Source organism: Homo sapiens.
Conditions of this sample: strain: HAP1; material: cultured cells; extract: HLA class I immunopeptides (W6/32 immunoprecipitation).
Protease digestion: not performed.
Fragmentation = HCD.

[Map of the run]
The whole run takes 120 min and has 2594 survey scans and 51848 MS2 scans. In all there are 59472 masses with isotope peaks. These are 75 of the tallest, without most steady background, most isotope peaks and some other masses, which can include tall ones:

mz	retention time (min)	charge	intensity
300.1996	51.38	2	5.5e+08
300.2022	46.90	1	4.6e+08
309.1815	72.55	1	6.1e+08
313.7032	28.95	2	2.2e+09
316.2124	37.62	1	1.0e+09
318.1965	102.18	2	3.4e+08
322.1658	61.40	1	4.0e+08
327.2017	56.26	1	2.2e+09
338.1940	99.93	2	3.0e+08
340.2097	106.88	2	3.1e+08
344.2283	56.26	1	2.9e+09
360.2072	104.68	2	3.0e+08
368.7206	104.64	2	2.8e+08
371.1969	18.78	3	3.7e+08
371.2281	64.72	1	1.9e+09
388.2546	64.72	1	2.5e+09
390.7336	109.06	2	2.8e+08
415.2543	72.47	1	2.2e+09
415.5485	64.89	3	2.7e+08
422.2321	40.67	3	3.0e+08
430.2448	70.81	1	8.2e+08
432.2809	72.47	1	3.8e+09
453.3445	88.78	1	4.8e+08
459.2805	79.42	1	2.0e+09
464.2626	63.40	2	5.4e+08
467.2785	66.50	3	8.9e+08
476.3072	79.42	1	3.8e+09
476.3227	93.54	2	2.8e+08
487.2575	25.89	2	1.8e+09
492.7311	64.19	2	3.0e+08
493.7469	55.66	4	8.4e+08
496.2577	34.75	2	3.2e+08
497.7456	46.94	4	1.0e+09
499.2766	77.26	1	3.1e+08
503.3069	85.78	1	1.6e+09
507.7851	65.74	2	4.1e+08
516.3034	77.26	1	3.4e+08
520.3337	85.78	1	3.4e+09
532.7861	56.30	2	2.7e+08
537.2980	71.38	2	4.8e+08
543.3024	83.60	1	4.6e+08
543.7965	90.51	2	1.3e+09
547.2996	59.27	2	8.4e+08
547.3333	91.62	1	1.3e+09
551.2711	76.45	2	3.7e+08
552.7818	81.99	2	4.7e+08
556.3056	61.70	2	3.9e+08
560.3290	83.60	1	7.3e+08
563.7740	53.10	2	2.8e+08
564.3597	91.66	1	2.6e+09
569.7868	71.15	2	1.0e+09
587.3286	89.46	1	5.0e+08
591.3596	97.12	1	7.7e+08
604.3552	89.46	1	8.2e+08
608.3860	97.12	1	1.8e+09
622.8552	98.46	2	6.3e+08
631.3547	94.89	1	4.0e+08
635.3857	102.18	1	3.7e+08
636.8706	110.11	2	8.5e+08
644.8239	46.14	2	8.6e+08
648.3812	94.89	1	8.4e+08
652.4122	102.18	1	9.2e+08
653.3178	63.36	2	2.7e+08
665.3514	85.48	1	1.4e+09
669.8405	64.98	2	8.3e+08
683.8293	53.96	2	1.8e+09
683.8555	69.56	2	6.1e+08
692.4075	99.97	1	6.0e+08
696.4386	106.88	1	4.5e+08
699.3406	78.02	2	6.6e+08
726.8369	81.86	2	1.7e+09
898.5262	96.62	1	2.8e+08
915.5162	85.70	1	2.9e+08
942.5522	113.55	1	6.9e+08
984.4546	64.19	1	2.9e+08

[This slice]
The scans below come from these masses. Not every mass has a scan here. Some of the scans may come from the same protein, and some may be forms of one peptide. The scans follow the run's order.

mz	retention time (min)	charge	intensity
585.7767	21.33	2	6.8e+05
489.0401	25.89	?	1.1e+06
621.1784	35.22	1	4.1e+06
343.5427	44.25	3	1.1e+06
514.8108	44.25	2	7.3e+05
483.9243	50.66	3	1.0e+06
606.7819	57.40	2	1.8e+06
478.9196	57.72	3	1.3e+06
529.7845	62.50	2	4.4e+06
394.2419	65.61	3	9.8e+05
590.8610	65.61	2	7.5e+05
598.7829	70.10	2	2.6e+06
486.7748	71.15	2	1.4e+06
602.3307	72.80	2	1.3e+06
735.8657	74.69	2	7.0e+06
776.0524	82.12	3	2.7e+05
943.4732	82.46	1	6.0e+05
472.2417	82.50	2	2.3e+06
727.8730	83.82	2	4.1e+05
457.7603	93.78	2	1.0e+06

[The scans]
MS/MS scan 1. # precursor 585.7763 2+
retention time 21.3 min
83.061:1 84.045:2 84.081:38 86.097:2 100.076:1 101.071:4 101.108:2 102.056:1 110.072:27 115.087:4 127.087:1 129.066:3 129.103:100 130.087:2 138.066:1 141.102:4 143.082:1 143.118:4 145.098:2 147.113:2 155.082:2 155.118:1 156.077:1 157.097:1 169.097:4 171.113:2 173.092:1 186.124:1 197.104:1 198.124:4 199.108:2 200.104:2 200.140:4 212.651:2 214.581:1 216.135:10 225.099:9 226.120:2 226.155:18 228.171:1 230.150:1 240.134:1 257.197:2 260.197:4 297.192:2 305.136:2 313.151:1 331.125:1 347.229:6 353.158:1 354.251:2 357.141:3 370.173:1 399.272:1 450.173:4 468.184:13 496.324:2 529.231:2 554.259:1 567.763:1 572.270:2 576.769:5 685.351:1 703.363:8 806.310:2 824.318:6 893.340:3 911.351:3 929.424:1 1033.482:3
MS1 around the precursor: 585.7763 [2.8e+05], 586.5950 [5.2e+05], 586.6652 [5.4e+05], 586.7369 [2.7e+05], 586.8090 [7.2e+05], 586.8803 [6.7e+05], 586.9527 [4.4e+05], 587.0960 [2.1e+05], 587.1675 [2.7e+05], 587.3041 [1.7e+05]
Annotated peaks: y2 (260.197) | y3 (347.229) | y7 (703.363) | y10 (1033.482) | b2 (225.099) | b3 (353.158) | b4 (468.184) | b8 (824.318) | b9 (911.351) | y7-H2O (685.351) | y9-NH3 (929.424) | b4-H2O (450.173) | b8-H2O (806.310) | b9-H2O (893.340) | a2 (197.104) | precursor-H2O^2 (576.769) | int SQD (331.125) | int DPSG (357.141) | int PSGDSK (572.270) | immonium Q-NH3 (84.045) | immonium K-NH3 (84.081) | immonium L/I (86.097) | immonium Q (101.071) | immonium K (101.108) | immonium H (110.072)
Best candidate: HSQDPSGDSKL [0.99]

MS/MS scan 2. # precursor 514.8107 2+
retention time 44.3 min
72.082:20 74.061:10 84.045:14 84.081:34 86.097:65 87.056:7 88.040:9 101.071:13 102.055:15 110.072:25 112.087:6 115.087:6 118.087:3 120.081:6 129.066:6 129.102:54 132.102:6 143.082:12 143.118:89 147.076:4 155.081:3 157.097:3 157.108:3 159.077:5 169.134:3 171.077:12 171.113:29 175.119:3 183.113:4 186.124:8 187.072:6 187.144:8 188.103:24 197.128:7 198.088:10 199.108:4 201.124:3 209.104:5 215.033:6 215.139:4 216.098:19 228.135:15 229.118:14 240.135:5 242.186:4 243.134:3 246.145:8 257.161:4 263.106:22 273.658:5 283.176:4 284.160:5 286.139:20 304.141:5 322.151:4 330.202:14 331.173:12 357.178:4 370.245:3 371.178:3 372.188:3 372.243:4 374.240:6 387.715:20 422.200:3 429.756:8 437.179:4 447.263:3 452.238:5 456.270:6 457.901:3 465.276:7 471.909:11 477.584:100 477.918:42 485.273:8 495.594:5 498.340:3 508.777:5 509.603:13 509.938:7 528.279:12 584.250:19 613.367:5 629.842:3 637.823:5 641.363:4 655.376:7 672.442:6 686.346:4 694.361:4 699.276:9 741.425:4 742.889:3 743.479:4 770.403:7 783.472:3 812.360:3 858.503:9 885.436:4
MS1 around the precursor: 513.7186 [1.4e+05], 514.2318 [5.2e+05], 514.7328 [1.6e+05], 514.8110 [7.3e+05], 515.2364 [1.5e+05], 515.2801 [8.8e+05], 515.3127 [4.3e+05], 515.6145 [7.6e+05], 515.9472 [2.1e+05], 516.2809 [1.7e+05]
Annotated peaks: y1 (118.087) | y2 (246.145) | y3 (374.240) | y6 (672.442) | y7 (743.479) | y7^2 (372.243) | y8 (858.503) | y8^2 (429.756) | b2 (171.113) | b3 (286.139) | b4 (357.178) | b7 (655.376) | b8 (783.472) | b9^2 (456.270) | y2-H2O (228.135) | y2-NH3 (229.118) | b9-H2O^2 (447.263) | a2 (143.118) | int AGK (257.161) | int IKQ (370.245) | int DAGK (372.188) | int KIKQ (498.340) | immonium V (72.082) | immonium Q-NH3 (84.045) | immonium K-NH3 (84.081) | immonium L/I (86.097) | immonium D (88.040) | immonium Q (101.071)
Best candidate: GLDAGKIKQV [0.99]
Likely also present: RELELEDRQSRL, 3+, precursor 515.28. Ions: y1 (132.102) | b4 (528.279) | b5 (641.363) | b6 (770.403) | b7 (885.436)

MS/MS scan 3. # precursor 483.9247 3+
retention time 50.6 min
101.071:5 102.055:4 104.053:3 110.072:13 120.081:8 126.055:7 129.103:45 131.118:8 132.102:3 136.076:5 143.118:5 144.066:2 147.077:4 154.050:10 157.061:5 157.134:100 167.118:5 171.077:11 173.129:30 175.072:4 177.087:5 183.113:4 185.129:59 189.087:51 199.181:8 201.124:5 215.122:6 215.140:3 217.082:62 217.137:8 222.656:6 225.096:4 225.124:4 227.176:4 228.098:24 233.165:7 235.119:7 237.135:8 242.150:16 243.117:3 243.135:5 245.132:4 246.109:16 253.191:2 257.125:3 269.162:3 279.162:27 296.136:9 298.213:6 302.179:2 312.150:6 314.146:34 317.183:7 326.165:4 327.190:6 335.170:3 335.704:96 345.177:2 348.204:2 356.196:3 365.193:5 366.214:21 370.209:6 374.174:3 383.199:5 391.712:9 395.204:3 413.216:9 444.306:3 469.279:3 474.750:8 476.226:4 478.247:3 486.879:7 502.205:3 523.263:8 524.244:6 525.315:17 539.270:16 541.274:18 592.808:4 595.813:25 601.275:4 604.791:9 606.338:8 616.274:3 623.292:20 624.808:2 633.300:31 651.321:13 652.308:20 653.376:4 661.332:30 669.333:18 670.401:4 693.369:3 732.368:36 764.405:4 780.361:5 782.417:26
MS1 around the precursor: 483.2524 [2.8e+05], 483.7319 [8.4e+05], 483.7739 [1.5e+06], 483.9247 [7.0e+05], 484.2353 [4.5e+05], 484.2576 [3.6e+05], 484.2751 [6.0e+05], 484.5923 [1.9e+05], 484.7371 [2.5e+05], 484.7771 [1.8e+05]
Annotated peaks: y1 (132.102) | y3 (444.306) | y3^2 (222.656) | y5 (670.401) | y5^2 (335.704) | y7^2 (474.750) | y8^2 (539.270) | y9^2 (595.813) | y10^2 (661.332) | b6 (780.361) | y5-NH3 (653.376) | y5-NH3^2 (327.190) | b2-NH3 (243.117) | b10-NH3^2 (651.321) | precursor-NH3^3 (478.247) | immonium E (102.055) | immonium M (104.053) | immonium Y (136.076)
Best candidate: KMIEYDPERRL [0.99]

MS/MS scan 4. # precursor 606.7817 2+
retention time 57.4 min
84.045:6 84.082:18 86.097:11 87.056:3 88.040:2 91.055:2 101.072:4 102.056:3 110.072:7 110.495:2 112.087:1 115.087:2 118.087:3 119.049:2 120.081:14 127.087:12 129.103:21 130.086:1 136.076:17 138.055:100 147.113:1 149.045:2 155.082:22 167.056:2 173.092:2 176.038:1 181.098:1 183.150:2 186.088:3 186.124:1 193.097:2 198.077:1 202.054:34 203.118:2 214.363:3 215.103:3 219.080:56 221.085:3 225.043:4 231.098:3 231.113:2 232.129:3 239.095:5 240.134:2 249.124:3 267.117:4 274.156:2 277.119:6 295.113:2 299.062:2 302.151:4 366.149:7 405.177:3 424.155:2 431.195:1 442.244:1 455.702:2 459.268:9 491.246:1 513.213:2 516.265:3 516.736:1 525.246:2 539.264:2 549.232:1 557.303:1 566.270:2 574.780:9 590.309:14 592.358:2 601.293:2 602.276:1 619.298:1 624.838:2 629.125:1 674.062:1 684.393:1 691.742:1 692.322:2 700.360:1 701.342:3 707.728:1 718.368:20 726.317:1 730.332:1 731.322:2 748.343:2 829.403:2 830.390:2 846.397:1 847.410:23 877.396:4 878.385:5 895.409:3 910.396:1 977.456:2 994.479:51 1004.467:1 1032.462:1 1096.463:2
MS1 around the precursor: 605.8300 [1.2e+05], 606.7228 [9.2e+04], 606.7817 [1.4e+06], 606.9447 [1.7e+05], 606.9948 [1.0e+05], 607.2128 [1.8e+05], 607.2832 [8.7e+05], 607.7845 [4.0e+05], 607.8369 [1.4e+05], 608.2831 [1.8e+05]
Annotated peaks: y1 (118.087) | y2 (232.129) | y4 (459.268) | y5 (590.309) | y6 (718.368) | y7 (847.410) | y8 (994.479) | b2 (219.080) | b3 (366.149) | b7 (910.396) | b7^2 (455.702) | y2-NH3 (215.103) | y4-NH3 (442.244) | y6-NH3 (701.342) | y7-H2O (829.403) | y7-NH3 (830.390) | y8-NH3 (977.456) | b2-CH4SO (155.082) | b3-CH4SO (302.151) | b4-CH4SO (431.195) | b7-CH4SO (846.397) | precursor-CH4SO^2 (574.780) | int FEQ (405.177) | int M(+15.99)FE (424.155) | immonium E-H2O (84.045) | immonium N (87.056) | immonium Q (101.072) | immonium E (102.056) | immonium R-NH3 (112.087) | immonium F (120.081)
Best candidate: AM(+15.99)FEQMRANV [0.99]

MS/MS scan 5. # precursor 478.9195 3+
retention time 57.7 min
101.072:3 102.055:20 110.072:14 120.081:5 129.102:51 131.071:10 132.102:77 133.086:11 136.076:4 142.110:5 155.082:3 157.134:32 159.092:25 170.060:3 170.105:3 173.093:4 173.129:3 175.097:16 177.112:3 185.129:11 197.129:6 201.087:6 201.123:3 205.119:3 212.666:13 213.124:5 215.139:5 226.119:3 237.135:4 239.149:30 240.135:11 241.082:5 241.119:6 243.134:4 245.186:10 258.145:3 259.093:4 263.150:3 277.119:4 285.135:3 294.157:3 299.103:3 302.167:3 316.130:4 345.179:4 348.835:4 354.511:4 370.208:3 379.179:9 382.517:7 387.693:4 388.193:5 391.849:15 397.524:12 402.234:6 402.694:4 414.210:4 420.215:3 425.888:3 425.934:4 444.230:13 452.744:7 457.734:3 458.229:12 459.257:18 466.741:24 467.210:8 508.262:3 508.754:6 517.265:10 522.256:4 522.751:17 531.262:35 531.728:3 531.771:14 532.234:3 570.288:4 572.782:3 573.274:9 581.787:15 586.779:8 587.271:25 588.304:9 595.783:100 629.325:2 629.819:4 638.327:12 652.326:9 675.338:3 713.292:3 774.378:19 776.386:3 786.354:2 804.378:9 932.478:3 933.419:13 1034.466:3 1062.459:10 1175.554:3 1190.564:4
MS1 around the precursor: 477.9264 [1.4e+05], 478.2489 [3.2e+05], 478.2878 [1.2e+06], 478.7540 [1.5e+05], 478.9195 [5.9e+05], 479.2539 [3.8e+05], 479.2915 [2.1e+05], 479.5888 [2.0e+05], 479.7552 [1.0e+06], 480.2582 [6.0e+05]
Annotated peaks: y1 (132.102) | y2 (245.186) | b2 (258.145) | b7 (932.478) | b7^2 (466.741) | b8^2 (531.262) | b9 (1190.564) | b9^2 (595.783) | b10^2 (652.326) | b2-H2O (240.135) | b2-NH3 (241.119) | b7-H2O^2 (457.734) | b7-NH3^2 (458.229) | b8-H2O^2 (522.256) | b8-NH3^2 (522.751) | b9-H2O^2 (586.779) | b9-NH3^2 (587.271) | immonium E (102.055) | immonium H (110.072) | immonium F (120.081)
Best candidate: KEFSRFHEEIL [0.99]

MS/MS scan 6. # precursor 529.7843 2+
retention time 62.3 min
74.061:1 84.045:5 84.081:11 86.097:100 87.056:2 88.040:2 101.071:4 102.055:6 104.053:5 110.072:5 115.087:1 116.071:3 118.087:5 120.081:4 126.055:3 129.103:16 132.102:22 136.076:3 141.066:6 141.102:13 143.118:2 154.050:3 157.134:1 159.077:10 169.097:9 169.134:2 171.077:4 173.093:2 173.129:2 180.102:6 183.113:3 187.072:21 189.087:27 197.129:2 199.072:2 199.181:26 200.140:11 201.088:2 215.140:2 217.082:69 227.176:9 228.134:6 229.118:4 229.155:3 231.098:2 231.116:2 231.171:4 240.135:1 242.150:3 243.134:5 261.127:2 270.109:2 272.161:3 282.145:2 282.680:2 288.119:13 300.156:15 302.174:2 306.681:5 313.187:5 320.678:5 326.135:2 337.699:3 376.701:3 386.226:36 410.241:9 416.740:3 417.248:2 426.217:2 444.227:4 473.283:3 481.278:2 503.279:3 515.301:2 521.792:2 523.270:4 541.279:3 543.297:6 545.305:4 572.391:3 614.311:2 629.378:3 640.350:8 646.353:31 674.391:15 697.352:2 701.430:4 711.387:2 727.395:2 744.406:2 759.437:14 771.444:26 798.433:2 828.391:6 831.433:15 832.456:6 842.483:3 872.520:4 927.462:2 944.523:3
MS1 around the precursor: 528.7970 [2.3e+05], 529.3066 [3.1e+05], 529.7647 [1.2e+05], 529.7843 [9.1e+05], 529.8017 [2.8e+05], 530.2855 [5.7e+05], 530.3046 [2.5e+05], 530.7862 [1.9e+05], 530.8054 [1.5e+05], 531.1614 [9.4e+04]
Annotated peaks: y1 (132.102) | y2 (231.171) | y6 (674.391) | y6^2 (337.699) | y7 (771.444) | y7^2 (386.226) | y8 (842.483) | b2 (217.082) | b3 (288.119) | b7 (697.352) | b8 (828.391) | b9 (927.462) | y4-NH3 (473.283) | b2-H2O (199.072) | b3-H2O (270.109) | a2 (189.087) | int AP-CO (141.102) | int AP (169.097) | int EA-CO (173.093) | int EA (201.088) | int MV (231.116) | int PPS (282.145) | int PSK (313.187) | int PPSK (410.241) | int PSKM (444.227) | int PPSKM (541.279) | int PSKMV (543.297) | int PPSKMV (640.350) | immonium E-H2O (84.045) | immonium K-NH3 (84.081) | immonium L/I (86.097) | immonium E (102.055) | immonium M (104.053)
Best candidate: SEAPPSKMVL [0.99]

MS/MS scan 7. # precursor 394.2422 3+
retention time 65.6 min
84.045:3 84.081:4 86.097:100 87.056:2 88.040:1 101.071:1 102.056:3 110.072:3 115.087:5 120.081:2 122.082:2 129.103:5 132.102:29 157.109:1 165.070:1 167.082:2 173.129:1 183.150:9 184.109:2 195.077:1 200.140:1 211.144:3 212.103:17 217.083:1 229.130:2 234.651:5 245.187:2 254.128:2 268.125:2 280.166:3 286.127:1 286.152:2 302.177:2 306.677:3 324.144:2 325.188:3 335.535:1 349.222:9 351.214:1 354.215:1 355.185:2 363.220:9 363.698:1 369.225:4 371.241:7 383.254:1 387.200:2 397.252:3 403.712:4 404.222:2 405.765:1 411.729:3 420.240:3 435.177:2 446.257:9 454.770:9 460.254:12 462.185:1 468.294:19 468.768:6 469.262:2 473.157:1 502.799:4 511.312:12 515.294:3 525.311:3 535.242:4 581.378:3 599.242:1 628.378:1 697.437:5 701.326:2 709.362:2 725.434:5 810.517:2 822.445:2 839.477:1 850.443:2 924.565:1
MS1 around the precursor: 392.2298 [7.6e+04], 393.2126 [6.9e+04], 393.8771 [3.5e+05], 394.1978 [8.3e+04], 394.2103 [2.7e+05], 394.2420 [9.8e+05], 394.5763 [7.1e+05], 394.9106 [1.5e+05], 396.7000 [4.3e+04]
Annotated peaks: y1 (132.102) | y2 (245.187) | b2 (286.152) | b3 (387.200) | b4 (515.294) | b5^2 (306.677) | b6 (725.434) | b6^2 (363.220) | b8^2 (468.768) | b9^2 (525.311) | b6-H2O^2 (354.215) | b8-NH3^2 (460.254) | a6 (697.437) | int PI-CO (183.150) | int PN-CO (184.109) | int PI (211.144) | int PN (212.103) | int IPN (325.188) | immonium E-H2O (84.045) | immonium K-NH3 (84.081) | immonium L/I (86.097) | immonium N (87.056) | immonium E (102.056)
Best candidate: RETKPIPNLI [0.95]; else RETKPINPLI [0.05]

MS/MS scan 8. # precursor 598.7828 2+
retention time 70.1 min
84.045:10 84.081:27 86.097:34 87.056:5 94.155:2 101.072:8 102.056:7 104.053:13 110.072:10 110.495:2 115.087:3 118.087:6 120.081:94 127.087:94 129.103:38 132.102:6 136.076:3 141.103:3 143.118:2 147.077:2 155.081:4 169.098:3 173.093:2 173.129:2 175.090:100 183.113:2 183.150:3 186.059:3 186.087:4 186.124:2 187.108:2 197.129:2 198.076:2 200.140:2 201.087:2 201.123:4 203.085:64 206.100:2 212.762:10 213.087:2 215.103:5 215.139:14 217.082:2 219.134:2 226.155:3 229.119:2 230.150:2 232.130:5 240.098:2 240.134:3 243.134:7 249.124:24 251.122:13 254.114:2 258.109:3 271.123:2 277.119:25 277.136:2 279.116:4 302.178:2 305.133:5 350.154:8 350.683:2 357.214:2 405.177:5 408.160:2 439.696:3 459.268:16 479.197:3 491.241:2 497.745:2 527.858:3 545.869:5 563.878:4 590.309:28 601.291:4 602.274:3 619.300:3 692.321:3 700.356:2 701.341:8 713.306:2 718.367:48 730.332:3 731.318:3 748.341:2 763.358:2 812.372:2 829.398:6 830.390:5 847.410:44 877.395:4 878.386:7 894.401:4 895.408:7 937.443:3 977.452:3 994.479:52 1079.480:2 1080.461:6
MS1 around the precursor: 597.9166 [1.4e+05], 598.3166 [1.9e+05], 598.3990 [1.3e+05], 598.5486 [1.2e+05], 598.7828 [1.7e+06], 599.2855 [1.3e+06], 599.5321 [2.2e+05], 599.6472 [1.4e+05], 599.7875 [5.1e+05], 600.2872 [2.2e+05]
Against scan 4, this peptide measures about 16.00 Da lighter. The peaks in common include that scan's y1, y2, y4, y5, y6, y7 and y8. Shifted by that mass: scan 4's b2 to 203.085, b3 to 350.154, b7 to 894.401.
Annotated peaks: y1 (118.087) | y2 (232.130) | y4 (459.268) | y5 (590.309) | y6 (718.367) | y7 (847.410) | y8 (994.479) | y8^2 (497.745) | b2 (203.085) | b3 (350.154) | b4 (479.197) | b7 (894.401) | b9 (1079.480) | y2-NH3 (215.103) | y6-NH3 (701.341) | y7-H2O (829.398) | y7-NH3 (830.390) | y8-NH3 (977.452) | a2 (175.090) | int AN (186.087) | int EQ-H2O (240.098) | int FE-CO (249.124) | int MF-CO (251.122) | int EQ (258.109) | int FE (277.119) | int MF (279.116) | int FEQ (405.177) | int MFE (408.160) | immonium E-H2O (84.045) | immonium N (87.056) | immonium Q (101.072) | immonium E (102.056) | immonium M (104.053) | immonium F (120.081)
Best candidate: AMFEQMRANV [0.99]

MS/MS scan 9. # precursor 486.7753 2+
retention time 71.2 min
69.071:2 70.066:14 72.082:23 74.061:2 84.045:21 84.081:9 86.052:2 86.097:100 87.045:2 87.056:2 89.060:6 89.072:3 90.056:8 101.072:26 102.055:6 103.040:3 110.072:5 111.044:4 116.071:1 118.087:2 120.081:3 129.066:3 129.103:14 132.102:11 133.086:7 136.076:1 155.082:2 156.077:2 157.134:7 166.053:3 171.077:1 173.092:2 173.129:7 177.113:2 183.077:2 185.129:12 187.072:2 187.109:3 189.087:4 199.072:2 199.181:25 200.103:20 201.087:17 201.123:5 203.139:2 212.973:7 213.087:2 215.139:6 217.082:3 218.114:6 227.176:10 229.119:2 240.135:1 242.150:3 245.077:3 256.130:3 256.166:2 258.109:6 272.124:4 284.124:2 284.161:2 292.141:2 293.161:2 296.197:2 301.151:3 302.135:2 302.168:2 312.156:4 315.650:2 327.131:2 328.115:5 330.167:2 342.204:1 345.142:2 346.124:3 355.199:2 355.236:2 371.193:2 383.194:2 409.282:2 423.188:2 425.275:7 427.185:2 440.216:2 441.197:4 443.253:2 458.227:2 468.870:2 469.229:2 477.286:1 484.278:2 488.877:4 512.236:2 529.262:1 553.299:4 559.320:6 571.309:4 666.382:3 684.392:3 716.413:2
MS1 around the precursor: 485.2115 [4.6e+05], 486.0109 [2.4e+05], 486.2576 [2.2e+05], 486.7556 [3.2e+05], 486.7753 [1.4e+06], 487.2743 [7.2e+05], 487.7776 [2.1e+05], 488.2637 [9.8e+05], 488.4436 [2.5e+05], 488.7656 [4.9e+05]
Annotated peaks: none made
Best candidate: unidentified

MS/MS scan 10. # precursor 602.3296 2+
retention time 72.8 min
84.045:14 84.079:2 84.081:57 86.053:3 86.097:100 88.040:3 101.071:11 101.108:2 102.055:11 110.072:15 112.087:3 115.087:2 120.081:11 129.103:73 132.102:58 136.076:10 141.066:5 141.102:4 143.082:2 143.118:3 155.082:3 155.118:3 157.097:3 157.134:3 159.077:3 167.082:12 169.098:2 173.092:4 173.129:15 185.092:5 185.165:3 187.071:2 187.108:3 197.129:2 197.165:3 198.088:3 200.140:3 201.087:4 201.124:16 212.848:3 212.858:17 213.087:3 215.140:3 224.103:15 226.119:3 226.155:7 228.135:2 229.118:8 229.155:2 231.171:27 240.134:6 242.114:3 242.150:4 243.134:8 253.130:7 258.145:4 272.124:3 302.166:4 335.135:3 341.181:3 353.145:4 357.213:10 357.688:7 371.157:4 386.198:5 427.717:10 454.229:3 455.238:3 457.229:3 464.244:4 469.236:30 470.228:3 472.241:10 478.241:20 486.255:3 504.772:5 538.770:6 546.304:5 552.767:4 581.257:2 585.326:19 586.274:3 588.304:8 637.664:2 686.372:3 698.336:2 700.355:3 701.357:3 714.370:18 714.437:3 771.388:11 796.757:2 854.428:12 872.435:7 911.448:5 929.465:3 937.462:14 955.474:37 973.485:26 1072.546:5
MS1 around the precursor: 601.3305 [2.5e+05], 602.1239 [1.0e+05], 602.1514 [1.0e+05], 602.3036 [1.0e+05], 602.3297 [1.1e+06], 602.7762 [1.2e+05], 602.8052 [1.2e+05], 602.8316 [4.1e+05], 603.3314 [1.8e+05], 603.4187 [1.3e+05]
Annotated peaks: y1 (132.102) | y2 (231.171) | b2 (258.145) | b3 (357.213) | b4 (472.241) | b5 (585.326) | b6 (714.370) | b6^2 (357.688) | b7 (771.388) | b7^2 (386.198) | b8 (872.435) | b9 (973.485) | b10 (1072.546) | b2-H2O (240.134) | b4-H2O (454.229) | b8-H2O (854.428) | b8-H2O^2 (427.717) | b9-H2O (955.474) | b9-H2O^2 (478.241) | a1 (101.108) | a6 (686.372) | int GT-H2O (141.066) | int GT (159.077) | int TV-CO (173.129) | int EG (187.071) | int TV (201.124) | int IE-CO (215.140) | int EV (229.118) | int IE (243.134) | int EVDI (457.229) | immonium E-H2O (84.045) | immonium K-NH3 (84.081) | immonium L/I (86.097) | immonium D (88.040) | immonium E (102.055)
Best candidate: KEVDIEGTTVI [0.99]

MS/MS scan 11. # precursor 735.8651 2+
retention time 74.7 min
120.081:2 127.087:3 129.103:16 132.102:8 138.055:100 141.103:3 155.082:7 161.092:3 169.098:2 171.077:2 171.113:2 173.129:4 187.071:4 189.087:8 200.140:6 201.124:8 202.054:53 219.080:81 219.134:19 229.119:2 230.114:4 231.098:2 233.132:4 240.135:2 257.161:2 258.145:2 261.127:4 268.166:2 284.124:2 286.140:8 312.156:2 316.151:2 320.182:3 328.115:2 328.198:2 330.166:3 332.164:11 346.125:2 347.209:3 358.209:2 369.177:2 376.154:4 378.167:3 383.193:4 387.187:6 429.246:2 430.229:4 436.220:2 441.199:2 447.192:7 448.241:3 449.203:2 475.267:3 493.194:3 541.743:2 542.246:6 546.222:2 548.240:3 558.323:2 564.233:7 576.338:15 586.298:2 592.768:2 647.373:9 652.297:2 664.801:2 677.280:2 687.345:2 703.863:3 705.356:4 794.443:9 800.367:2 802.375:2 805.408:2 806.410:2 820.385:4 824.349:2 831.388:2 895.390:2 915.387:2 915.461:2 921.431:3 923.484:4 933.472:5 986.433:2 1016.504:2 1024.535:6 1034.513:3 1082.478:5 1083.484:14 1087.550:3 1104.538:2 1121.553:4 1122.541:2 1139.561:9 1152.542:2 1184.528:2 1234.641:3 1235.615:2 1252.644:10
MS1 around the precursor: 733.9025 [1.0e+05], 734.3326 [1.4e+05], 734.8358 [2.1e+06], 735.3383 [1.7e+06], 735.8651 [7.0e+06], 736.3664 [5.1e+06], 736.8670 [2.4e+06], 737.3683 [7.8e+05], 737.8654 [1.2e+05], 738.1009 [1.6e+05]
Annotated peaks: y1 (132.102) | y2 (219.134) | y3 (320.182) | y4 (448.241) | y5 (576.338) | y6 (647.373) | y7 (794.443) | y8 (923.484) | y9 (1024.535) | y10 (1139.561) | y11 (1252.644) | b2 (219.080) | b3 (332.164) | b4 (447.192) | b5 (548.240) | b6 (677.280) | b7 (824.349) | b8 (895.390) | y2-H2O (201.124) | y4-H2O (430.229) | y5-H2O (558.323) | y10-H2O (1121.553) | y10-NH3 (1122.541) | y11-H2O (1234.641) | y11-NH3 (1235.615) | b2-CH4SO (155.082) | b3-CH4SO (268.166) | b4-CH4SO (383.193) | b8-CH4SO (831.388) | b10-CH4SO (1087.550) | precursor-CH4SO^2 (703.863) | int IDT-H2O (312.156) | int DTE-H2O (328.115) | int AKQ (328.198) | int IDT (330.166) | int DTE (346.125) | int FAK (347.209) | int KQT (358.209) | int M(+15.99)ID (376.154) | int TEF (378.167) | int AKQT (429.246) | int TEFA (449.203) | int FAKQ (475.267) | int DTEF (493.194) | immonium F (120.081)
Best candidate: AM(+15.99)IDTEFAKQTSL [0.99]

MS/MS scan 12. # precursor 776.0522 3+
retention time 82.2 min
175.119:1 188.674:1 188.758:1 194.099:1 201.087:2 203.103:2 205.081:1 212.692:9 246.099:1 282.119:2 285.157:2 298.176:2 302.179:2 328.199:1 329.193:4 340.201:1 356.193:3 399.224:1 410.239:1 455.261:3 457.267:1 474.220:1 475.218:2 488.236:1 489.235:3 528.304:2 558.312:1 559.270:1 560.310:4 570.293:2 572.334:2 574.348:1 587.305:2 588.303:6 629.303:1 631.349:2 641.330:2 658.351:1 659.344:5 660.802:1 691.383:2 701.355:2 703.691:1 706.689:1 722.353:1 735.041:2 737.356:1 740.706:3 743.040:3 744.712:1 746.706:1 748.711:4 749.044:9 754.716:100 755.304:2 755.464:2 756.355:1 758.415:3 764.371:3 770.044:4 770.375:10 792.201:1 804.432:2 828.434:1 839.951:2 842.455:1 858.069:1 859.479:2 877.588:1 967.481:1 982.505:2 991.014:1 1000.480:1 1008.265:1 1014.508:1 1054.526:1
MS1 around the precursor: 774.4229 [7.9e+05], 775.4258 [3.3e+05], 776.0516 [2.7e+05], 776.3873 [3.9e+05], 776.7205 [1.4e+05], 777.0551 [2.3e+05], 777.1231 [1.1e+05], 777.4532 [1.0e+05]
Annotated peaks: none made
Best candidate: unknown

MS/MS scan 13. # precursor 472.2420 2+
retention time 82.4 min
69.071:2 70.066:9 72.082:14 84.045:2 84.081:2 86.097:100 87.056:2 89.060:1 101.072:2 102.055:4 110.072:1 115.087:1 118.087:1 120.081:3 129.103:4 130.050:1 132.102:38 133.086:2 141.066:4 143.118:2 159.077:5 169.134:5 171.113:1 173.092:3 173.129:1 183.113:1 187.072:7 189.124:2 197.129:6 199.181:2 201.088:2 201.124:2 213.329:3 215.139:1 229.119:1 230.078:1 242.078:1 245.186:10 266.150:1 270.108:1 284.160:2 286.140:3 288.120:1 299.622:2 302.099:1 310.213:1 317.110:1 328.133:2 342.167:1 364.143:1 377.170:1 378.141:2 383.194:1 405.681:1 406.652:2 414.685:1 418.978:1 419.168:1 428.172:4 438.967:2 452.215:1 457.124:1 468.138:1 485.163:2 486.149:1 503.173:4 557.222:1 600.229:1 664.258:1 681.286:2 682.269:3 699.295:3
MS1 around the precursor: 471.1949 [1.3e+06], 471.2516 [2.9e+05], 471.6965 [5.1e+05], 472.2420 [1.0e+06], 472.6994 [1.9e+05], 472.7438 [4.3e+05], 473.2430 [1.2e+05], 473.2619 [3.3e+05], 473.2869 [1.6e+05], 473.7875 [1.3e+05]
Annotated peaks: y1 (132.102) | y2 (245.186) | b2 (187.072) | b3 (302.099) | b5 (503.173) | b6 (600.229) | b7 (699.295) | b5-H2O (485.163) | b5-NH3 (486.149) | b7-H2O (681.286) | b7-NH3 (682.269) | a2 (159.077) | int PV-CO (169.134) | int PV (197.129) | int DN (230.078) | int SPV-H2O (266.150) | int SPV (284.160) | int PVI (310.213) | int DNS (317.110) | immonium P (70.066) | immonium V (72.082) | immonium E-H2O (84.045) | immonium L/I (86.097) | immonium N (87.056) | immonium E (102.055)
Best candidate: GEDNSPVIL [0.99]

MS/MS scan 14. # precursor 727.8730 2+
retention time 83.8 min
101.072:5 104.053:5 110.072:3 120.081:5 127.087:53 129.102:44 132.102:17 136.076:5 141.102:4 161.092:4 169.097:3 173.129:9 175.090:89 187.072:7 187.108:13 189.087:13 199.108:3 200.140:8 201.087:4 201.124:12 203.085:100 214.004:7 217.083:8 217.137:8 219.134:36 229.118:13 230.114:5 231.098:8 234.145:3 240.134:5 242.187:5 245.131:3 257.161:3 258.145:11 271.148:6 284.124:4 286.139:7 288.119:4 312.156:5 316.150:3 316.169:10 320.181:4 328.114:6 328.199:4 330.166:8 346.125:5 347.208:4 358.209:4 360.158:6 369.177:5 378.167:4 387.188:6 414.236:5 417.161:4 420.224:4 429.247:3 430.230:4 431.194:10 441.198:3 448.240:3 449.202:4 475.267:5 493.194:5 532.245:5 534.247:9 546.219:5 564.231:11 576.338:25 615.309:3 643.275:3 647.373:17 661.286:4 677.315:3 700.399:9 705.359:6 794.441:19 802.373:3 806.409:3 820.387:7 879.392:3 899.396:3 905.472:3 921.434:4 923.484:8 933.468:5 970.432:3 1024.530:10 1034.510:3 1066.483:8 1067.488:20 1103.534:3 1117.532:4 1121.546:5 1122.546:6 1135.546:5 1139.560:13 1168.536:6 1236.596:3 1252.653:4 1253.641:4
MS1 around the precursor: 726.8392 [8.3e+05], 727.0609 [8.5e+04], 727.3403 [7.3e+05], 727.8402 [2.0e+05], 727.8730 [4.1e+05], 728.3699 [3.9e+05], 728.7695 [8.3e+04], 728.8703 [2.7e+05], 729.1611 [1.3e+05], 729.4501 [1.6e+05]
Relative to scan 11, the neutral mass is about 15.98 Da lighter. The peaks in common include scan 11's y4, y5, y6, y7, y8, y9, y10 and y11. Shifted by that mass: scan 11's b5 to 532.245, b6 to 661.286, b8 to 879.392.
Annotated peaks: y1 (132.102) | y2 (219.134) | y3 (320.181) | y4 (448.240) | y5 (576.338) | y6 (647.373) | y7 (794.441) | y8 (923.484) | y9 (1024.530) | y10 (1139.560) | y11 (1252.653) | b2 (203.085) | b3 (316.169) | b4 (431.194) | b5 (532.245) | b6 (661.286) | b8 (879.392) | b10 (1135.546) | b11 (1236.596) | y2-H2O (201.124) | y4-H2O (430.230) | y8-H2O (905.472) | y10-H2O (1121.546) | b6-H2O (643.275) | b10-H2O (1117.532) | a2 (175.090) | int TS-CO (161.092) | int TS (189.087) | int AK (200.140) | int DT (217.083) | int MI-CO (217.137) | int ID (229.118) | int QT (230.114) | int TE (231.098) | int MI (245.131) | int KQ (257.161) | int IDT-H2O (312.156) | int DTE-H2O (328.114) | int AKQ (328.199) | int IDT (330.166) | int DTE (346.125) | int FAK (347.208) | int KQT (358.209) | int MID (360.158) | int TEF (378.167) | int AKQT (429.247) | int TEFA (449.202) | int FAKQ (475.267) | int DTEF (493.194) | immonium Q (101.072) | immonium M (104.053) | immonium F (120.081) | y10-H2O isotope (1122.546)
Best candidate: AMIDTEFAKQTSL [0.90]

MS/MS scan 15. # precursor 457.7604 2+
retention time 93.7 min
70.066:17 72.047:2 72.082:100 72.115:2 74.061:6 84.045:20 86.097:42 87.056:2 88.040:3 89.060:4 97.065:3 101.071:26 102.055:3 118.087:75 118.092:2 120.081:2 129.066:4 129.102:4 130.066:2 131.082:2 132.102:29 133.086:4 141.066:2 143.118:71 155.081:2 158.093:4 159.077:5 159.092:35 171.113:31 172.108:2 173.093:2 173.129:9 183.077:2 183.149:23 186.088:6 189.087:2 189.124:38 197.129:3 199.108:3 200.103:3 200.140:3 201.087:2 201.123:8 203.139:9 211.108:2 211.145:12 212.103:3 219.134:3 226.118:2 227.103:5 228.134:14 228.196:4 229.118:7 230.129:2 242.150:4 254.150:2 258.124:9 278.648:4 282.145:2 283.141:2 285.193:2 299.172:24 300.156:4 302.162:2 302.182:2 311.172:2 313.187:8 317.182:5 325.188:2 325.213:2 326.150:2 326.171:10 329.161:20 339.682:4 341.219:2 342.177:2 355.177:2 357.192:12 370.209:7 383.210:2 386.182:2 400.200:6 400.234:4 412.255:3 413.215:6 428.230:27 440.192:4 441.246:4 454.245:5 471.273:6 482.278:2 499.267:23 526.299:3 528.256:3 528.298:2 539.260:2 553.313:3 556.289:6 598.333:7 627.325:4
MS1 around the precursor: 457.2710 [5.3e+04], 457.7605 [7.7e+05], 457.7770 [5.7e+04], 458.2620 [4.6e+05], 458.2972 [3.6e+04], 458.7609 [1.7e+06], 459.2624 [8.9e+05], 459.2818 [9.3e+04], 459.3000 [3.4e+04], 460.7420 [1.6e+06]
Annotated peaks: y1 (118.087) | y2 (189.124) | y3 (317.182) | b2 (171.113) | b3 (357.192) | b4 (428.230) | b5 (499.267) | b6 (598.333) | y3-H2O (299.172) | y3-NH3 (300.156) | a2 (143.118) | a4 (400.234) | a5 (471.273) | int QA-CO (172.108) | int QA (200.103) | int VQ-CO (200.140) | int VQ (228.134) | int WA-CO (230.129) | int AAV (242.150) | int WA (258.124) | int WAA (329.161) | int AAVQ (370.209) | immonium V (72.082) | immonium Q-NH3 (84.045) | immonium Q (101.071) | immonium W (159.092)
Best candidate: AVWAAVQAV [0.95]

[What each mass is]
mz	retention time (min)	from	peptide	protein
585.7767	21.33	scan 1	HSQDPSGDSKL	ZBTB33
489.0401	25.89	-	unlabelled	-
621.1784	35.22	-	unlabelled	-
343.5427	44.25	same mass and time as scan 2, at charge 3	GLDAGKIKQV	TAB1
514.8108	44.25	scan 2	GLDAGKIKQV	TAB1
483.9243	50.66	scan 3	KMIEYDPERRL	DKC1
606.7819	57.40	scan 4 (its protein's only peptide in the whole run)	AM(+15.99)FEQMRANV	EIF3K (rests on one peptide)
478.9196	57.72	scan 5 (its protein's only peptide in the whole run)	KEFSRFHEEIL	PDE6B (rests on one peptide)
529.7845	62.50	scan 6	SEAPPSKMVL	GON4L (or a close relative)
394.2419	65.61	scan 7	RETKPIPNLI	FANCI
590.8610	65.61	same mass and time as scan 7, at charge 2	RETKPIPNLI	FANCI
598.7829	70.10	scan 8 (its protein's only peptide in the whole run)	AMFEQMRANV	EIF3K (rests on one peptide)
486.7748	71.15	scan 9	unlabelled	-
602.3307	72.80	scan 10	KEVDIEGTTVI	NFAT5
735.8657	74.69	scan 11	AM(+15.99)IDTEFAKQTSL	TAB1
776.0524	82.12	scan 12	unlabelled	-
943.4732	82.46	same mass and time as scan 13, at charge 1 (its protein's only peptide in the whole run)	GEDNSPVIL	POLI (rests on one peptide)
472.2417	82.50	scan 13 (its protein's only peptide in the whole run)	GEDNSPVIL	POLI (rests on one peptide)
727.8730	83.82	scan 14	AMIDTEFAKQTSL	TAB1
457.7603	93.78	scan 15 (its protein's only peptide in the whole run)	AVWAAVQAV	ZNF777 (rests on one peptide)

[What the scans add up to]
- Scans 2, 11 and 14: 2 peptides of TGF-beta-activated kinase 1 and MAP3K7-binding protein 1 (TAB1, Q15750). These scans cover residues 222-231 and 311-323 of its 504 residues.